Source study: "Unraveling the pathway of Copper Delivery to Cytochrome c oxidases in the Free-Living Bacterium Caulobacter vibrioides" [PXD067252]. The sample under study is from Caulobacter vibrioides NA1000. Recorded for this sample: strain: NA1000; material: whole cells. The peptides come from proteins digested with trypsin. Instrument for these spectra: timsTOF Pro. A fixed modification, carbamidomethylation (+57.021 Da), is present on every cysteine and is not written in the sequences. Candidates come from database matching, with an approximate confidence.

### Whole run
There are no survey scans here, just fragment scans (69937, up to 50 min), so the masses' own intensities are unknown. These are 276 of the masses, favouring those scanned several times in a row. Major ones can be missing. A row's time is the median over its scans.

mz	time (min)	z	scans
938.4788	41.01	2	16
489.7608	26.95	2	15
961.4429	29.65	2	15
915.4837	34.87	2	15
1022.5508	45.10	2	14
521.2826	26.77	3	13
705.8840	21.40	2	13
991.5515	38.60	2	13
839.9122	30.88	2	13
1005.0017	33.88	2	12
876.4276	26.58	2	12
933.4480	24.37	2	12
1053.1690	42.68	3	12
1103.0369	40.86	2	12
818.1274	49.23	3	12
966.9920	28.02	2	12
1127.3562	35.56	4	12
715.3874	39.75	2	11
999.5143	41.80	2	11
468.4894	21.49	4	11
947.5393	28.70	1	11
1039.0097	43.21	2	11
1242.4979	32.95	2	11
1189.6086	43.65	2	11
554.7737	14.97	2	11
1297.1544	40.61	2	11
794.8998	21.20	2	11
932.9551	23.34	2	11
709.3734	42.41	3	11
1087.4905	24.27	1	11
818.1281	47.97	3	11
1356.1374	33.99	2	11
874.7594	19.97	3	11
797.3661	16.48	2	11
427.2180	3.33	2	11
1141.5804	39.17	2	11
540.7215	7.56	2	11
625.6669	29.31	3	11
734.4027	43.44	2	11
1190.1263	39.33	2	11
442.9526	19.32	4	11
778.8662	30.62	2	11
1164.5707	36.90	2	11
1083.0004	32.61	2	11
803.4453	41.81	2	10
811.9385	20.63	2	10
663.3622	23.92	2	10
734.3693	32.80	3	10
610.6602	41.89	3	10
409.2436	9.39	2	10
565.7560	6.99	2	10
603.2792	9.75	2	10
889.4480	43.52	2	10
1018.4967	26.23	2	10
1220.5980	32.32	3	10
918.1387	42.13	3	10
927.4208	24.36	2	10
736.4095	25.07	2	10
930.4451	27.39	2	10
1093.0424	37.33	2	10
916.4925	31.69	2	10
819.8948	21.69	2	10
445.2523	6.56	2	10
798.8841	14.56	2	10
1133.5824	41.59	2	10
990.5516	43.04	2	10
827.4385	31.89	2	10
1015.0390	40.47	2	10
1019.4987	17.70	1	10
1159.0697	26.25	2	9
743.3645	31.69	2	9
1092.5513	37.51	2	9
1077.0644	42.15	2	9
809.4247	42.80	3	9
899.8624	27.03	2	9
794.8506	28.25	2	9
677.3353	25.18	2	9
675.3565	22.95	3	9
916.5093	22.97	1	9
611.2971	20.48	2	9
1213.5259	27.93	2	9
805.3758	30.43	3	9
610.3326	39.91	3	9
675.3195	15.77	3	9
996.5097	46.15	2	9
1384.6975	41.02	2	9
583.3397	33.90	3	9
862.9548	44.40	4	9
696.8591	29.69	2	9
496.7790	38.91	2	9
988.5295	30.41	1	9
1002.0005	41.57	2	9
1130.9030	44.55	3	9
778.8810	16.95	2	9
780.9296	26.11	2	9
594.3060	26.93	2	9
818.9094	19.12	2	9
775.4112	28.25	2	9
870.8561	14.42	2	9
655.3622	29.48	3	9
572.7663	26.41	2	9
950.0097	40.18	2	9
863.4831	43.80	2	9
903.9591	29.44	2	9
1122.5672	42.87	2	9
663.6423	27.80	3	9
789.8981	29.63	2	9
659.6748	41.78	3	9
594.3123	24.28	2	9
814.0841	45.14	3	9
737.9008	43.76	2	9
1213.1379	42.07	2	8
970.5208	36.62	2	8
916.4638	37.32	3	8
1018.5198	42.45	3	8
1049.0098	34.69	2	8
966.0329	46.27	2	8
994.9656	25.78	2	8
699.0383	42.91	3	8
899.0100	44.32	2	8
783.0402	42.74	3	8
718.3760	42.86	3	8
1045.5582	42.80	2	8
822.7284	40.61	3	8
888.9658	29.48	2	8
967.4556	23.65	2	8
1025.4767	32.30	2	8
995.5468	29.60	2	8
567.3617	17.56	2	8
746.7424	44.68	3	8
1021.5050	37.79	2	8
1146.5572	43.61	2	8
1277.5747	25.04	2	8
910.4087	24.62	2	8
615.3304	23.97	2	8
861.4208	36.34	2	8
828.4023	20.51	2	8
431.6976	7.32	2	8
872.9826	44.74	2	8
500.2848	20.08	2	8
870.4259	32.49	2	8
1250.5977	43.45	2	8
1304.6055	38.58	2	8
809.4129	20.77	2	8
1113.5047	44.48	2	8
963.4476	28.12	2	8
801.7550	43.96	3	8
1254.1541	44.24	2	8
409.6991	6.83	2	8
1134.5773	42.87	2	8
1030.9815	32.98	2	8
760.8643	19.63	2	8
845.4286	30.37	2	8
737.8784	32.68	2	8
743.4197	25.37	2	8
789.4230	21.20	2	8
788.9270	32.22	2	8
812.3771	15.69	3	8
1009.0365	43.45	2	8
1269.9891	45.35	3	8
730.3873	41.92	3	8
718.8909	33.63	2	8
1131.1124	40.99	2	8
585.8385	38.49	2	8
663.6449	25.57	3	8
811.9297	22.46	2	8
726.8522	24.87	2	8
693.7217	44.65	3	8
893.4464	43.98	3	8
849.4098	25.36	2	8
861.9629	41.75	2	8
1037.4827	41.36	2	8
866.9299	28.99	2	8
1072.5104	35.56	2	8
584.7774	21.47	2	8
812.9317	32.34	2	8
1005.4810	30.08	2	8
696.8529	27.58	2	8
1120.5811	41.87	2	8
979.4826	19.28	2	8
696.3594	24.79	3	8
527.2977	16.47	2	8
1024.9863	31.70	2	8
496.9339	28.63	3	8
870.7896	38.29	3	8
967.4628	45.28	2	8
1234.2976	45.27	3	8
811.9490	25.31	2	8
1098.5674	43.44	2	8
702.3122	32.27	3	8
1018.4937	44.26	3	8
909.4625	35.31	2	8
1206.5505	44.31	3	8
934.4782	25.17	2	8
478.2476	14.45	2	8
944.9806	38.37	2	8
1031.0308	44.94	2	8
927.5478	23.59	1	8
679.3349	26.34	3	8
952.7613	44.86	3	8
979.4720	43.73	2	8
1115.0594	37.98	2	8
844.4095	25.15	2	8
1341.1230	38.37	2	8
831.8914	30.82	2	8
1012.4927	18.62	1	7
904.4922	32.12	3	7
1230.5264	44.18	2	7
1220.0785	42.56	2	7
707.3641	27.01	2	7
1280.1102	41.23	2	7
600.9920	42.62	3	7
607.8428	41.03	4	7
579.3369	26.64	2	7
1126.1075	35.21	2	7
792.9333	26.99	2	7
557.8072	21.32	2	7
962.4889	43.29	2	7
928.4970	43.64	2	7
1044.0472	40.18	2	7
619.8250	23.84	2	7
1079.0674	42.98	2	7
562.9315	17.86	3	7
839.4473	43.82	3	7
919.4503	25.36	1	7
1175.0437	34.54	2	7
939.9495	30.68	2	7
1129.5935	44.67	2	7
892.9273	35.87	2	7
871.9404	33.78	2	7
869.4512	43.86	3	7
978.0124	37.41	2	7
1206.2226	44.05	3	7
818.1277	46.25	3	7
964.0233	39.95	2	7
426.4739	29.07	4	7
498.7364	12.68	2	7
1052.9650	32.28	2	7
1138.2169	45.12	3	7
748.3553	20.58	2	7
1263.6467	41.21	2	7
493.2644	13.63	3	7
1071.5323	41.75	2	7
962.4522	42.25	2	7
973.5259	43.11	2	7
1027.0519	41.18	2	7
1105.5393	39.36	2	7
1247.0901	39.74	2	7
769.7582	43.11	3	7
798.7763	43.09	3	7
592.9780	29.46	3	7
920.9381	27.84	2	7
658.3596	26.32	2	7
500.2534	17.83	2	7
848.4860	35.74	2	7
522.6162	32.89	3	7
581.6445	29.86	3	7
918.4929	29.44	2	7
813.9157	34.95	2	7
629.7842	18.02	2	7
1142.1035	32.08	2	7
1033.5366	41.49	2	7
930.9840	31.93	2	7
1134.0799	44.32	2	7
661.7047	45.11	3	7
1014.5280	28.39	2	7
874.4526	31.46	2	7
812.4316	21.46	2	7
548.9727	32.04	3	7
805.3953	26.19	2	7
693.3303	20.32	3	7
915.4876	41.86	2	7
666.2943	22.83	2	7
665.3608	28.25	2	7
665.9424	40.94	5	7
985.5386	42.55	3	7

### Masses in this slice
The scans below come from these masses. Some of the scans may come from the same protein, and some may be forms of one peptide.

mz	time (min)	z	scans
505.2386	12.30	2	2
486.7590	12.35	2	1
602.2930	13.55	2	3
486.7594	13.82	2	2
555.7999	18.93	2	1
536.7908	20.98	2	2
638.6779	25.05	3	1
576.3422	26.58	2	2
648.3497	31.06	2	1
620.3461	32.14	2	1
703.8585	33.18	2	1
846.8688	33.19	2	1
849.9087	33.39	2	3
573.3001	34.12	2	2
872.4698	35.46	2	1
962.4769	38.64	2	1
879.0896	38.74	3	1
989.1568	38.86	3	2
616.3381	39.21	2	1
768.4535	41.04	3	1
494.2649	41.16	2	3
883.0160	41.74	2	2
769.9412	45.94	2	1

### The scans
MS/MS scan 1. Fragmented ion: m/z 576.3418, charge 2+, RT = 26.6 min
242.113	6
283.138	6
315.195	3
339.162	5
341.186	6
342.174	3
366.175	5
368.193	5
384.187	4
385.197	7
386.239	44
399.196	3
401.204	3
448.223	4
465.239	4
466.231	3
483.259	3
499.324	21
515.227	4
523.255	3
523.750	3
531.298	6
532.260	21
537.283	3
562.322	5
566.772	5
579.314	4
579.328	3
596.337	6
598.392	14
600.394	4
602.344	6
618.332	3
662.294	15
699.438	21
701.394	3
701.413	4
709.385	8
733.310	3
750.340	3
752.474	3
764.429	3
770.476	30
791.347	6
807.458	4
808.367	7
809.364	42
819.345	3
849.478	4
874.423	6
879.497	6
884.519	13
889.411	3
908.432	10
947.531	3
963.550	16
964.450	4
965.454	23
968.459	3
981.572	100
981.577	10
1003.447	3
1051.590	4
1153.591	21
Assignments:
283.138 int APN
384.187 int PNAT
386.239 y4
483.259 int PNATV
499.324 y5
596.337 int PNATVI
598.392 y6
699.438 y7
770.476 y8
884.519 y9
981.572 y10
ID: VAPNATVIPAAK [0.99]
Likely co-fragmented peptide: SPGVFFDHDK, charge 2, m/z 574.77; its peaks: b3 242.113, y3 399.196, b7 750.340, y6 808.367, y8 964.450

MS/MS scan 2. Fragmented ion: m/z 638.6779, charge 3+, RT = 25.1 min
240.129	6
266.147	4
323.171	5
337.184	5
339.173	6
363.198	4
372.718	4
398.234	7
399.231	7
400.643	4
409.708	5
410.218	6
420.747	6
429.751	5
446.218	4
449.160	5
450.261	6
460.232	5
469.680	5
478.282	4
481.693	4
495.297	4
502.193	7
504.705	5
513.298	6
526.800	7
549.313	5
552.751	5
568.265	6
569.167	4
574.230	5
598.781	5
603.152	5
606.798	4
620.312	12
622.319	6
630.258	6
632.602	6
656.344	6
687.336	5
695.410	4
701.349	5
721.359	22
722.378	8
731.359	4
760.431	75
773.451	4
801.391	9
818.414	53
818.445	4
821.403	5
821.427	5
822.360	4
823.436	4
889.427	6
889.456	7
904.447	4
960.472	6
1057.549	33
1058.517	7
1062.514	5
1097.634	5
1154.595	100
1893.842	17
Assignments:
266.147 int PPA
337.184 int APPA
398.234 b4
409.708 y7++
495.297 b5
513.298 b11++
620.312 y5
721.359 y6
760.431 b8
801.391 y7-NH3
818.414 y7
889.456 y8
960.472 y9
1057.549 y10
1154.595 y11
ID: KPATPPPAPPAAPTGYQPR [0.99]

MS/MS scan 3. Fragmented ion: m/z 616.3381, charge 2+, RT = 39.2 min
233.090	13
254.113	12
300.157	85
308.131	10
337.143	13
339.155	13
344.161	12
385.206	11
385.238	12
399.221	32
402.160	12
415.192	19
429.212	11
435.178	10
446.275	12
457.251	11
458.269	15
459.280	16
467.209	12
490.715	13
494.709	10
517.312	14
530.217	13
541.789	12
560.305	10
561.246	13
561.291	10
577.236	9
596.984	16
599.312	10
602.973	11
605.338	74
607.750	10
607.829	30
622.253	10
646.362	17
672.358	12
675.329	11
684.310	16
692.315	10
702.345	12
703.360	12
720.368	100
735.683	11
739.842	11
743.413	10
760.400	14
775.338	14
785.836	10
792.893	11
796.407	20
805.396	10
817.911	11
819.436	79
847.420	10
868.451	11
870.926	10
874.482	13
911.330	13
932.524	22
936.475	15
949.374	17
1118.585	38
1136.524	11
Assignments: no assignments
ID: no confident match

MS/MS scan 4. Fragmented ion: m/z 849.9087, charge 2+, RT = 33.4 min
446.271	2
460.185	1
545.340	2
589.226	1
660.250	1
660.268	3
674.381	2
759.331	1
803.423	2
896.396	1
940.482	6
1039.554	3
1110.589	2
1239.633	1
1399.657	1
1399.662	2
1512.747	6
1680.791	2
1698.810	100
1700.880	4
Assignments:
446.271 y4
460.185 b4
545.340 y5
589.226 b5
660.268 b6
674.381 y6
759.331 b7
803.423 y7
896.396 b8
940.482 y8
1039.554 y9
1110.589 y10
1239.633 y11
1399.662 y12
1512.747 y13
1698.810 precursor
ID: ADLCEAVHEEVGLTR [0.99]

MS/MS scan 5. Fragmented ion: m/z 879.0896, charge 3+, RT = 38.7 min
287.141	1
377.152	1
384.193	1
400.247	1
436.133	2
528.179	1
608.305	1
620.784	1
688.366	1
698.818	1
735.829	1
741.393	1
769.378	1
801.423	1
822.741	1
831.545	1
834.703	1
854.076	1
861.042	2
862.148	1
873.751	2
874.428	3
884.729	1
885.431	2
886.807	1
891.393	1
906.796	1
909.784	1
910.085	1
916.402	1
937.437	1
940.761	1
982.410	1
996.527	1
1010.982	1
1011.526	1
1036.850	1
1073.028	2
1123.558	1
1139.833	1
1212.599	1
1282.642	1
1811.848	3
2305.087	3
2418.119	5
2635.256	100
Assignments:
620.784 b11++
937.437 b17++
2305.087 y20
2418.119 b21
2635.256 precursor
ID: SKDYSEIAQAFRPGHADYAYFAK [0.60] / QAGVAAERLDSNISM[Oxidation]DERSDIWR [0.10]

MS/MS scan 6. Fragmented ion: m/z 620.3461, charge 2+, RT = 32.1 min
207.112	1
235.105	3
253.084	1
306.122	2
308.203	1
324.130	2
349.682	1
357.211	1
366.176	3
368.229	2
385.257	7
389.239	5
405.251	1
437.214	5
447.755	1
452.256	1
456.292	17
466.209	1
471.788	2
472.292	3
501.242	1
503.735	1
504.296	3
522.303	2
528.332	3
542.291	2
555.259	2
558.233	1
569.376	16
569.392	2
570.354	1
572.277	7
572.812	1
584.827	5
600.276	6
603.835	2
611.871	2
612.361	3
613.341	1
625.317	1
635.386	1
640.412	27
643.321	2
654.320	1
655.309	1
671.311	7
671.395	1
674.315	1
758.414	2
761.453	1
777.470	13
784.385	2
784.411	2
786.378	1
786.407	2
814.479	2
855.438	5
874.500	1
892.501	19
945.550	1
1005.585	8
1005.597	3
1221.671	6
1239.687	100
Assignments:
207.112 a2
235.105 b2
324.130 int DHA
366.176 int LDH
368.229 y3-NH3
385.257 y3
389.239 y7++
437.214 int LDHA
456.292 y4
569.376 y5
584.827 y10++
600.276 b5
640.412 y6
643.321 a6
671.311 b6
777.470 y7
855.438 b8
874.500 y8-H2O
892.501 y8
1005.585 y9
1239.687 precursor
ID: AYLDHAIAPLR [0.99]

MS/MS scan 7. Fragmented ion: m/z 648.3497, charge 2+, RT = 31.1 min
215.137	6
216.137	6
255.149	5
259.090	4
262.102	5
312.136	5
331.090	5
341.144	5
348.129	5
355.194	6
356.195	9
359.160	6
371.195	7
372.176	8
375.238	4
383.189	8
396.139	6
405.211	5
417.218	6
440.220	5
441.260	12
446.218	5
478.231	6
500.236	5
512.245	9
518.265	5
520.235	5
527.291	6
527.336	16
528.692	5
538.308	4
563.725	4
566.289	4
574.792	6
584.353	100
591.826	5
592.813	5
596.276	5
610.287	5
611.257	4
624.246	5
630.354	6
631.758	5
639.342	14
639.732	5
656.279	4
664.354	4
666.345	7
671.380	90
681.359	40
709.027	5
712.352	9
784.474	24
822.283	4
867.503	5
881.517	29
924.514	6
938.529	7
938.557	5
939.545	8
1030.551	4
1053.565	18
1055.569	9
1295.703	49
Assignments:
215.137 a2
441.260 y9++
512.245 b5
527.291 y11++
527.336 y5
584.353 y6
639.342 precursor-H2O++
671.380 y7
712.352 b7
784.474 y8
881.517 y9
938.529 y10
1053.565 y11
1295.703 precursor
ID: LEDGPISGPAAIR [0.99]

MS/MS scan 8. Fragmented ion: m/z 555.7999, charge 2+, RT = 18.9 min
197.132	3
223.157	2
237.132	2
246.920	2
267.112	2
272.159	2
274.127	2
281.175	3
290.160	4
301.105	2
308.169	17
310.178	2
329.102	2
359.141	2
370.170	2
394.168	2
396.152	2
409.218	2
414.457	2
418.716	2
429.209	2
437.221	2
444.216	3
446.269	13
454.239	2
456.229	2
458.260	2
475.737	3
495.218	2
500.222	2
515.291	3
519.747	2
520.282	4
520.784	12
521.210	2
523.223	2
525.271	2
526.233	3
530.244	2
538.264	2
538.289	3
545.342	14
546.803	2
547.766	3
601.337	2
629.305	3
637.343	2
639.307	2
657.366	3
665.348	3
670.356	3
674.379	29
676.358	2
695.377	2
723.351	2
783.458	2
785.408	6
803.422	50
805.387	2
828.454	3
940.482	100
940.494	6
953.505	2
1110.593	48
Compared with scan 4, this peptide measures about 588.22 Da lighter. Shared peaks include that scan's y4, y5, y6, y7 and y8.
Assignments:
237.132 int VH
272.159 int GLT
290.160 b3-H2O
308.169 b3
396.152 int HEE
409.218 b8-H2O++
437.221 b4
446.269 y4
495.218 int VHEE
520.282 y9++
545.342 y5
546.803 precursor-H2O++
657.366 y6-NH3
674.379 y6
785.408 y7-H2O
803.422 y7
940.482 y8
1110.593 precursor
ID: AVHEEVGLTR [0.99]

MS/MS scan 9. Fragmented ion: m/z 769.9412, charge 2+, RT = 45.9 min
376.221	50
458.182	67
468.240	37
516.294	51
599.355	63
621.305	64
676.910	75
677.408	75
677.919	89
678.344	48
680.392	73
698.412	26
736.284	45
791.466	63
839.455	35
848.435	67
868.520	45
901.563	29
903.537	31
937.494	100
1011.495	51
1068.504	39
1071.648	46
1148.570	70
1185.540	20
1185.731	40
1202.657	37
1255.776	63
Assignments:
376.221 y4
468.240 b5
676.910 y14++
677.408 y14++ 13C
848.435 b9-H2O
937.494 b10
1071.648 y11
1255.776 y13
ID: DAPALAVLDAILTAGK [0.90]

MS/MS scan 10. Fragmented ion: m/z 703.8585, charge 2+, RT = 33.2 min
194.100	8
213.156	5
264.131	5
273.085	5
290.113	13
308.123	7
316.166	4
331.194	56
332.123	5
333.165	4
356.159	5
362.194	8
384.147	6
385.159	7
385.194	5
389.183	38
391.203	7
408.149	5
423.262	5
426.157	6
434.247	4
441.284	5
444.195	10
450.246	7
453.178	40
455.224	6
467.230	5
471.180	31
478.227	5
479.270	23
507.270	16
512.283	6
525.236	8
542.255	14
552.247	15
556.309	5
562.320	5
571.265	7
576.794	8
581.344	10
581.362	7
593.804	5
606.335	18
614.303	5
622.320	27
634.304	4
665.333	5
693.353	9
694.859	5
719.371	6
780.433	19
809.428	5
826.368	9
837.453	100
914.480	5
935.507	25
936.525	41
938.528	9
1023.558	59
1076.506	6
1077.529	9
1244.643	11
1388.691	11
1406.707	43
Assignments: no assignments
ID: no reliable match

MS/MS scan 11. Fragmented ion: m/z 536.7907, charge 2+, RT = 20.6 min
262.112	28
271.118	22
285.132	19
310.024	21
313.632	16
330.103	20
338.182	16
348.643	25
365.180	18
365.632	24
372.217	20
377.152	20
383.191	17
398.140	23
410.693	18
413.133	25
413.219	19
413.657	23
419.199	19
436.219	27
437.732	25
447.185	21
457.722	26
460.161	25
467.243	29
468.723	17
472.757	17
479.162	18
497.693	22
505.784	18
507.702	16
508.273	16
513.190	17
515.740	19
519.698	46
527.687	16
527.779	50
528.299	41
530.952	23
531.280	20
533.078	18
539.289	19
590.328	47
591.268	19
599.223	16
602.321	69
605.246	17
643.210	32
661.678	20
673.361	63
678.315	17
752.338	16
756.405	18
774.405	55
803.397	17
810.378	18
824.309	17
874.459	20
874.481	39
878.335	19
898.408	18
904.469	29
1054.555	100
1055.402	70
Assignments:
383.191 b4-NH3
472.757 y9++
527.779 precursor-H2O++
531.280 y4
602.321 y5
673.361 y6
756.405 y7-H2O
774.405 y7
ID: QAVTAADIQR [0.99]

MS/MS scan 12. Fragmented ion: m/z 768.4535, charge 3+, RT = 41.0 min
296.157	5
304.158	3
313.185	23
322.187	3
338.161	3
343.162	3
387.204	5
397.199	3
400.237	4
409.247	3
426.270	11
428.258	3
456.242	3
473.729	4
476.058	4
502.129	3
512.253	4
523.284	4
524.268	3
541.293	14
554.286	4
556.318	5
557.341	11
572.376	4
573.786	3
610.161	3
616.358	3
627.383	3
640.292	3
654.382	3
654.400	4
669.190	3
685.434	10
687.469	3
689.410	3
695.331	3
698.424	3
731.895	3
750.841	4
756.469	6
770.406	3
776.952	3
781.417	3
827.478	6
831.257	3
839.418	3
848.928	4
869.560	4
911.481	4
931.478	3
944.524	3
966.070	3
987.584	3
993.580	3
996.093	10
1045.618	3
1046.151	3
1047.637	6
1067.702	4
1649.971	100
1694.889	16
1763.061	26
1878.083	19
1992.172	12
Assignments:
296.157 b3-NH3
313.185 b3
409.247 b4-NH3
426.270 b4
523.284 b5-H2O
524.268 b5-NH3
541.293 b5
557.341 y5
654.382 b6
685.434 y6
689.410 y14-NH3++
756.469 y7
776.952 y16++
869.560 y8
987.584 y20-NH3++
996.093 y20++
1045.618 y21++
1067.702 y10
1649.971 y17
1763.061 y18
1878.083 y19
ID: NVVIDLPGTGQAAVVLAKPAITR [0.99]

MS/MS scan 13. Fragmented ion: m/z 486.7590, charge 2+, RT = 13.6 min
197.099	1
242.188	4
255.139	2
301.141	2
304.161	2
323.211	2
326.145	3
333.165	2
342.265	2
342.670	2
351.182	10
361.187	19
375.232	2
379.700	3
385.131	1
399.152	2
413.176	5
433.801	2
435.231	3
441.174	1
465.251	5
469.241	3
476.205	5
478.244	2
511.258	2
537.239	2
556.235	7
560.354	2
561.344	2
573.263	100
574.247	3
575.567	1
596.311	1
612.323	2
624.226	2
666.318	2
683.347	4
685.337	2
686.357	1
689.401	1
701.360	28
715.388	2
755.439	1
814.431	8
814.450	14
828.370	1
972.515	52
Assignments:
242.188 int IK
304.161 y2
342.670 y6-NH3++
351.182 y6++
361.187 y3
399.152 int PDGE
476.205 y4
478.244 precursor-NH3++
556.235 y5-NH3
573.263 y5
683.347 y6-H2O
701.360 y6
814.450 y7
972.515 precursor
ID: SAIKPDGER [0.99]

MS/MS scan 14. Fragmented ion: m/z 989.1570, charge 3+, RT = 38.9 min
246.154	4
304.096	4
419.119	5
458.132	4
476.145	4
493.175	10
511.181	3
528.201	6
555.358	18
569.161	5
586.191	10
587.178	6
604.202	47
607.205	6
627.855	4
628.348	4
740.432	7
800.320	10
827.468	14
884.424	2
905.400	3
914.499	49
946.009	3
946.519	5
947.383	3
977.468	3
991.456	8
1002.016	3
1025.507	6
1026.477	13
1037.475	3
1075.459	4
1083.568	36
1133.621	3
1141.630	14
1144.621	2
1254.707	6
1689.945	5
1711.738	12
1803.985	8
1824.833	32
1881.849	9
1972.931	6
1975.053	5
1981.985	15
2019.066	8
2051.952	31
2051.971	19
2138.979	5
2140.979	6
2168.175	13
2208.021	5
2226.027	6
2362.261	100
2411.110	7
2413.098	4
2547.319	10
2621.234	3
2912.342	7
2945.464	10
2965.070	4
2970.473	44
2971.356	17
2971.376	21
Assignments:
246.154 y2
304.096 b3
419.119 b4
458.132 b5-H2O
476.145 b5
555.358 y5
586.191 b6-H2O
587.178 b6-NH3
604.202 b6
627.855 y13++
740.432 y7
800.320 b8
827.468 y8
914.499 y9
946.009 y20++
946.519 y20++ 13C
947.383 b9
1026.477 b21++
1075.459 b10
1083.568 y22++
1141.630 y12
1254.707 y13
1689.945 y18
1711.738 b17
1803.985 y19
1824.833 b18
1881.849 b19
2019.066 y21
2051.952 b21
2138.979 b22
2208.021 b23-H2O
2226.027 b23
2362.261 y24
2411.110 b25
2547.319 y26
2621.234 b27
ID: MGDDGQPVFQSNHAGGILGGISSGQPIVAR [0.99]

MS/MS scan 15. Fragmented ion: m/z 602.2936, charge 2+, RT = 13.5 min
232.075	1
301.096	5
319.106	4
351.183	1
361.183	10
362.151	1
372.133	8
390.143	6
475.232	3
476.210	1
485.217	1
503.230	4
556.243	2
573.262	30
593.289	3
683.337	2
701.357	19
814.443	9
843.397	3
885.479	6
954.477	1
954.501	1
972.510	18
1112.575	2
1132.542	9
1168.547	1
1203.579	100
Against scan 13, the neutral mass is about 231.07 Da heavier. Shared peaks include scan 13's y3, y4, y5, y6, y6++ and y7.
Assignments:
232.075 b2
301.096 b3-H2O
319.106 b3
351.183 y6++
361.183 y3
362.151 a4
372.133 b4-H2O
390.143 b4
475.232 a5
476.210 y4
485.217 b5-H2O
503.230 b5
573.262 y5
593.289 precursor-H2O++
701.357 y6
814.443 y7
843.397 b8
885.479 y8
954.501 y9-H2O
972.510 y9
1132.542 y10
1203.579 precursor
ID: ACSAIKPDGER [0.99]

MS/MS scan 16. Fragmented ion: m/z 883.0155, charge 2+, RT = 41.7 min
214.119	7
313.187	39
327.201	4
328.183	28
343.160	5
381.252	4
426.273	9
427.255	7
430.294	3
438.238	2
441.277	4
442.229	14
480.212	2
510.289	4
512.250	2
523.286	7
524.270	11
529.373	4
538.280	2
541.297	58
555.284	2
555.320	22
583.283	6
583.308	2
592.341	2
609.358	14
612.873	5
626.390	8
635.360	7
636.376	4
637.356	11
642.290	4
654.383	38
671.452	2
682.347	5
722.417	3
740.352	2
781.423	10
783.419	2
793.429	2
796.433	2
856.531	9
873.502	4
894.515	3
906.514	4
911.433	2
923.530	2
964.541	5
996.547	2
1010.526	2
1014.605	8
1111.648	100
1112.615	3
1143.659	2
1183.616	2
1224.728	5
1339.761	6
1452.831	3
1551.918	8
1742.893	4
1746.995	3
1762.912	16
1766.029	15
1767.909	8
Compared with scan 12, this peptide measures about 538.32 Da lighter. Recurring here: that scan's b3, b4, b5 and b6. Shifted by that mass: that scan's y10 to 529.373 (y5 here), y17 to 1111.648 (y12 here), y18 to 1224.728 (y13 here), y19 to 1339.761 (y14 here).
Assignments:
214.119 b2
313.187 b3
426.273 b4
427.255 int VVID
512.250 int PGTGQA
523.286 b5-H2O
524.270 b5-NH3
529.373 y5
541.297 b5
612.873 y13++
626.390 a6
636.376 b6-H2O
637.356 b6-NH3
654.383 b6
671.452 y7
856.531 y9
1014.605 y11
1111.648 y12
1224.728 y13
1339.761 y14
1452.831 y15
1551.918 y16
ID: NVVIDLPGTGQAAVVLAK [0.99]

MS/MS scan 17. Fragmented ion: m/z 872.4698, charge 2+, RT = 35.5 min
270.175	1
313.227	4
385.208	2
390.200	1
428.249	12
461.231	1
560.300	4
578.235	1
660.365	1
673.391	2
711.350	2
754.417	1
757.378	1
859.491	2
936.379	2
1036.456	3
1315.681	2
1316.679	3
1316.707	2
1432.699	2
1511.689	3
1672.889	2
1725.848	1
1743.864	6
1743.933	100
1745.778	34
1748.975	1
Assignments:
313.227 b3
390.200 y4
428.249 b4
461.231 y5
560.300 y6
673.391 y7
754.417 b7
859.491 y9
1316.679 y13
1672.889 y16
1743.933 precursor
ID: AKLDPTQMSVIVAGDAK [0.99]

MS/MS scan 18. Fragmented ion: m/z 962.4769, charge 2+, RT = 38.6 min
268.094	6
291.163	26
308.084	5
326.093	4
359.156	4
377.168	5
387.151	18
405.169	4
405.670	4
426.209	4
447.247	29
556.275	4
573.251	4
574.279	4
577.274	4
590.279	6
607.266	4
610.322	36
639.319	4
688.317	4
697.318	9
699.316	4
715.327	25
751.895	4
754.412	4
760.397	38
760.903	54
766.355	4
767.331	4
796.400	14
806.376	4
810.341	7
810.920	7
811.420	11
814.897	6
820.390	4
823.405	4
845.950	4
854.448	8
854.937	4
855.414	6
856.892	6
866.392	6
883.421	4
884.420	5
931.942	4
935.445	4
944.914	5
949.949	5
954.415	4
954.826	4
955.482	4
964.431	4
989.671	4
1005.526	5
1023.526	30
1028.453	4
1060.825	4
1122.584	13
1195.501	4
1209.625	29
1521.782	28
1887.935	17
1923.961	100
Assignments:
291.163 y3
377.168 a4
387.151 b4-H2O
405.169 b4
577.274 int QVWY
610.322 y6
697.318 b7-H2O
715.327 b7
751.895 y14-NH3++
760.397 y14++
760.903 y14++ 13C
796.400 y7
810.920 y15++
811.420 y15++ 13C
854.448 y16++
883.421 b9-H2O
884.420 b9-H2O 13C
1005.526 y9-H2O
1023.526 y9
1122.584 y10
1209.625 y11
ID: DTSTPNVSVQVWYGVGSK [0.99]

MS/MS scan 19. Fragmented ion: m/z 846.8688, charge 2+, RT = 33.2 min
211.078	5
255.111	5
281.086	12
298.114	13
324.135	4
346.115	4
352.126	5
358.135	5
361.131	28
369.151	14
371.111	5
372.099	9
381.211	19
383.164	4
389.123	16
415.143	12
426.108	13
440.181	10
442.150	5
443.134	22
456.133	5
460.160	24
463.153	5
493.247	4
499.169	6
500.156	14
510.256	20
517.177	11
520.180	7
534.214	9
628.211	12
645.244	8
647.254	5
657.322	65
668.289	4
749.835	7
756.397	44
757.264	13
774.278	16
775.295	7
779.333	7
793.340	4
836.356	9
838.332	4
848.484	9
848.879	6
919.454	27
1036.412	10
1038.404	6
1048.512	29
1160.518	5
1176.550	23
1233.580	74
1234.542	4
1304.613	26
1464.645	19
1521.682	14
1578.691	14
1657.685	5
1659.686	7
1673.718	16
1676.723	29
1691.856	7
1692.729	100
Assignments:
346.115 int GGCA
361.131 a4
371.111 b4-H2O
372.099 b4-NH3
381.211 y3
389.123 b4
440.181 int FEY
442.150 b5-H2O
443.134 b5-NH3
460.160 b5
499.169 b6-H2O
500.156 b6-NH3
510.256 y4
517.177 b6
628.211 b7-NH3
645.244 b7
657.322 y5
756.397 y6
757.264 b8-NH3
774.278 b8
919.454 y7
1036.412 b10
1048.512 y8
1176.550 y9
1233.580 y10
1304.613 y11
1464.645 y12
1521.682 y13
1578.691 y14
1692.729 precursor
ID: NGGCAGQEYVFEYAK [0.99]

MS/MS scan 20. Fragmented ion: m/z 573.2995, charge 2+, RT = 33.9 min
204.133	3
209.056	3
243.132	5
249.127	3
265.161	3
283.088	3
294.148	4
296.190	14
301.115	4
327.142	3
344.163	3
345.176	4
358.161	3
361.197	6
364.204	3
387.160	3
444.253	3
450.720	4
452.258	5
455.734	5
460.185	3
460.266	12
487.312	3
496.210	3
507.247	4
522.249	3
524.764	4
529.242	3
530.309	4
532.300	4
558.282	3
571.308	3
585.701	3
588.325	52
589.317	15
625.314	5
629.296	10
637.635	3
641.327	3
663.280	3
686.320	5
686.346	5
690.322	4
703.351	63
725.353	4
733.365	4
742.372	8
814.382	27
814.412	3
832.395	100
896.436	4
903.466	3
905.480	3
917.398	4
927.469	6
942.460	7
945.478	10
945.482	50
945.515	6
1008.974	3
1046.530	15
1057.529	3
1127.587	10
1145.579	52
Assignments:
243.132 int LE
358.161 int LED
361.197 y2
460.266 y3
558.282 b5
588.325 y5
686.320 y6-NH3
703.351 y6
814.382 y7-H2O
832.395 y7
927.469 y8-H2O
945.478 y8
1046.530 y9
ID: VTLEDGAVWR [0.99]

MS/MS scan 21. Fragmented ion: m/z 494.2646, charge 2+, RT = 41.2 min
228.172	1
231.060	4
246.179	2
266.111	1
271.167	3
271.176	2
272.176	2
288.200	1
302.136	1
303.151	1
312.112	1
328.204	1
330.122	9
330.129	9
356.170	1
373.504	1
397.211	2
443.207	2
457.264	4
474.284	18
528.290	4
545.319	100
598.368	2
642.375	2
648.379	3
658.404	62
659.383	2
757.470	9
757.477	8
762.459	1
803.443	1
Assignments: no assignments
ID: no confident match

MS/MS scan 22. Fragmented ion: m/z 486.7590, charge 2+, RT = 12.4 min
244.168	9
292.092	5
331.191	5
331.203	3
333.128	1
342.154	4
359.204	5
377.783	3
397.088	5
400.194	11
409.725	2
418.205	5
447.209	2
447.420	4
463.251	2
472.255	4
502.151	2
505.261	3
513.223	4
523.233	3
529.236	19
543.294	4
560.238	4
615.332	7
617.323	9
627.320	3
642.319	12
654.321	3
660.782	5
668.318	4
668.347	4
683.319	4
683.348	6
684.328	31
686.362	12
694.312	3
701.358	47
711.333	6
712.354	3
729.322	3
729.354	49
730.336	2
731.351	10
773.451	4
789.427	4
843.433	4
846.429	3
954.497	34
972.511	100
Assignments:
244.168 y2
331.203 y3
400.194 b3
529.236 b4
642.319 b5
701.358 a6
711.333 b6-H2O
729.354 b6
972.511 precursor
ID: RDQELSPK [0.98]

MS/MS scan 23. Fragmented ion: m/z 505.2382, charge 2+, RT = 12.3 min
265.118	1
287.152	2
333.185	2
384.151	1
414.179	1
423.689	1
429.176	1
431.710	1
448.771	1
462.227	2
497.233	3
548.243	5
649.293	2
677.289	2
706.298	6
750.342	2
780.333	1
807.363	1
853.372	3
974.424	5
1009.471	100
Assignments:
287.152 b2-NH3
333.185 y3
431.710 y7++
462.227 y4
548.243 b4
649.293 a5
677.289 b5
706.298 y6
1009.471 precursor
ID: FREDETGR [0.85]

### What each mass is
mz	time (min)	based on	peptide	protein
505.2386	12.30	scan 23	FREDETGR	Thioesterase superfamily protein (A0A0H3CA05)
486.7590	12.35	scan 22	RDQELSPK	AcrR-family transcriptional regulator (A0A0H3C6V4)
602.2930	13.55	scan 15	ACSAIKPDGER	Uncharacterized protein (A0A0H3CDE9)
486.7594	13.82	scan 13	SAIKPDGER	Uncharacterized protein (A0A0H3CDE9)
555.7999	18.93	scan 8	AVHEEVGLTR	ihfA
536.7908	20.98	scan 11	QAVTAADIQR	Peptidase, M16 family (A0A0H3CC94)
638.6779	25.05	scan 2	KPATPPPAPPAAPTGYQPR	Peptidase, M16 family (A0A0H3CC94)
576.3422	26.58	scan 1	VAPNATVIPAAK	Peptidase, M16 family (A0A0H3CC94)
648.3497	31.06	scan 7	LEDGPISGPAAIR	NTF2 superfamily protein (A0A0H3C7J4)
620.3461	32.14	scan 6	AYLDHAIAPLR	NTF2 superfamily protein (A0A0H3C7J4)
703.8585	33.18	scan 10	unassigned	-
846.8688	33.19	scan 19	NGGCAGQEYVFEYAK	HesB protein family (A0A0H3C942)
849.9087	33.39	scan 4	ADLCEAVHEEVGLTR	ihfA
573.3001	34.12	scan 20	VTLEDGAVWR	Uncharacterized protein (A0A0H3CDE9)
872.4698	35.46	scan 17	AKLDPTQMSVIVAGDAK	Peptidase, M16 family (A0A0H3CC94)
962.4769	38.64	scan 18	DTSTPNVSVQVWYGVGSK	Peptidase, M16 family (A0A0H3CC94)
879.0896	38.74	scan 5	SKDYSEIAQAFRPGHADYAYFAK (uncertain)	aroC, if the peptide is right
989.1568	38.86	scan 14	MGDDGQPVFQSNHAGGILGGISSGQPIVAR	aroC
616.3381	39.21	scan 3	unassigned	-
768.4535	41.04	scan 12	NVVIDLPGTGQAAVVLAKPAITR	Peptidase, M16 family (A0A0H3CC94)
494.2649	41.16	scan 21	unassigned	-
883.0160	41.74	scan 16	NVVIDLPGTGQAAVVLAK	Peptidase, M16 family (A0A0H3CC94)
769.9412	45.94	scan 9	DAPALAVLDAILTAGK	Peptidase, M16 family (A0A0H3CC94)

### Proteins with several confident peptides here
- Scans 1, 2, 9, 11, 12, 16, 17 and 18: 8 peptides of Peptidase, M16 family (CCNA_03699, A0A0H3CC94). These scans cover residues 61-78, 301-316, 429-438, 717-758, 902-918 and 927-938 of its 948 residues.
- Scans 4 and 8: 2 peptides of Integration host factor subunit alpha (ihfA, B8H546). These scans cover residues 9-23 of its 100 residues.
- Scans 6 and 7: 2 peptides of NTF2 superfamily protein (CCNA_01267, A0A0H3C7J4). These scans cover residues 52-62 and 161-173 of its 245 residues.
- Scans 13, 15 and 20: 3 peptides of Uncharacterized protein (CCNA_02913, A0A0H3CDE9). These scans cover residues 43-53 and 128-137 of its 185 residues.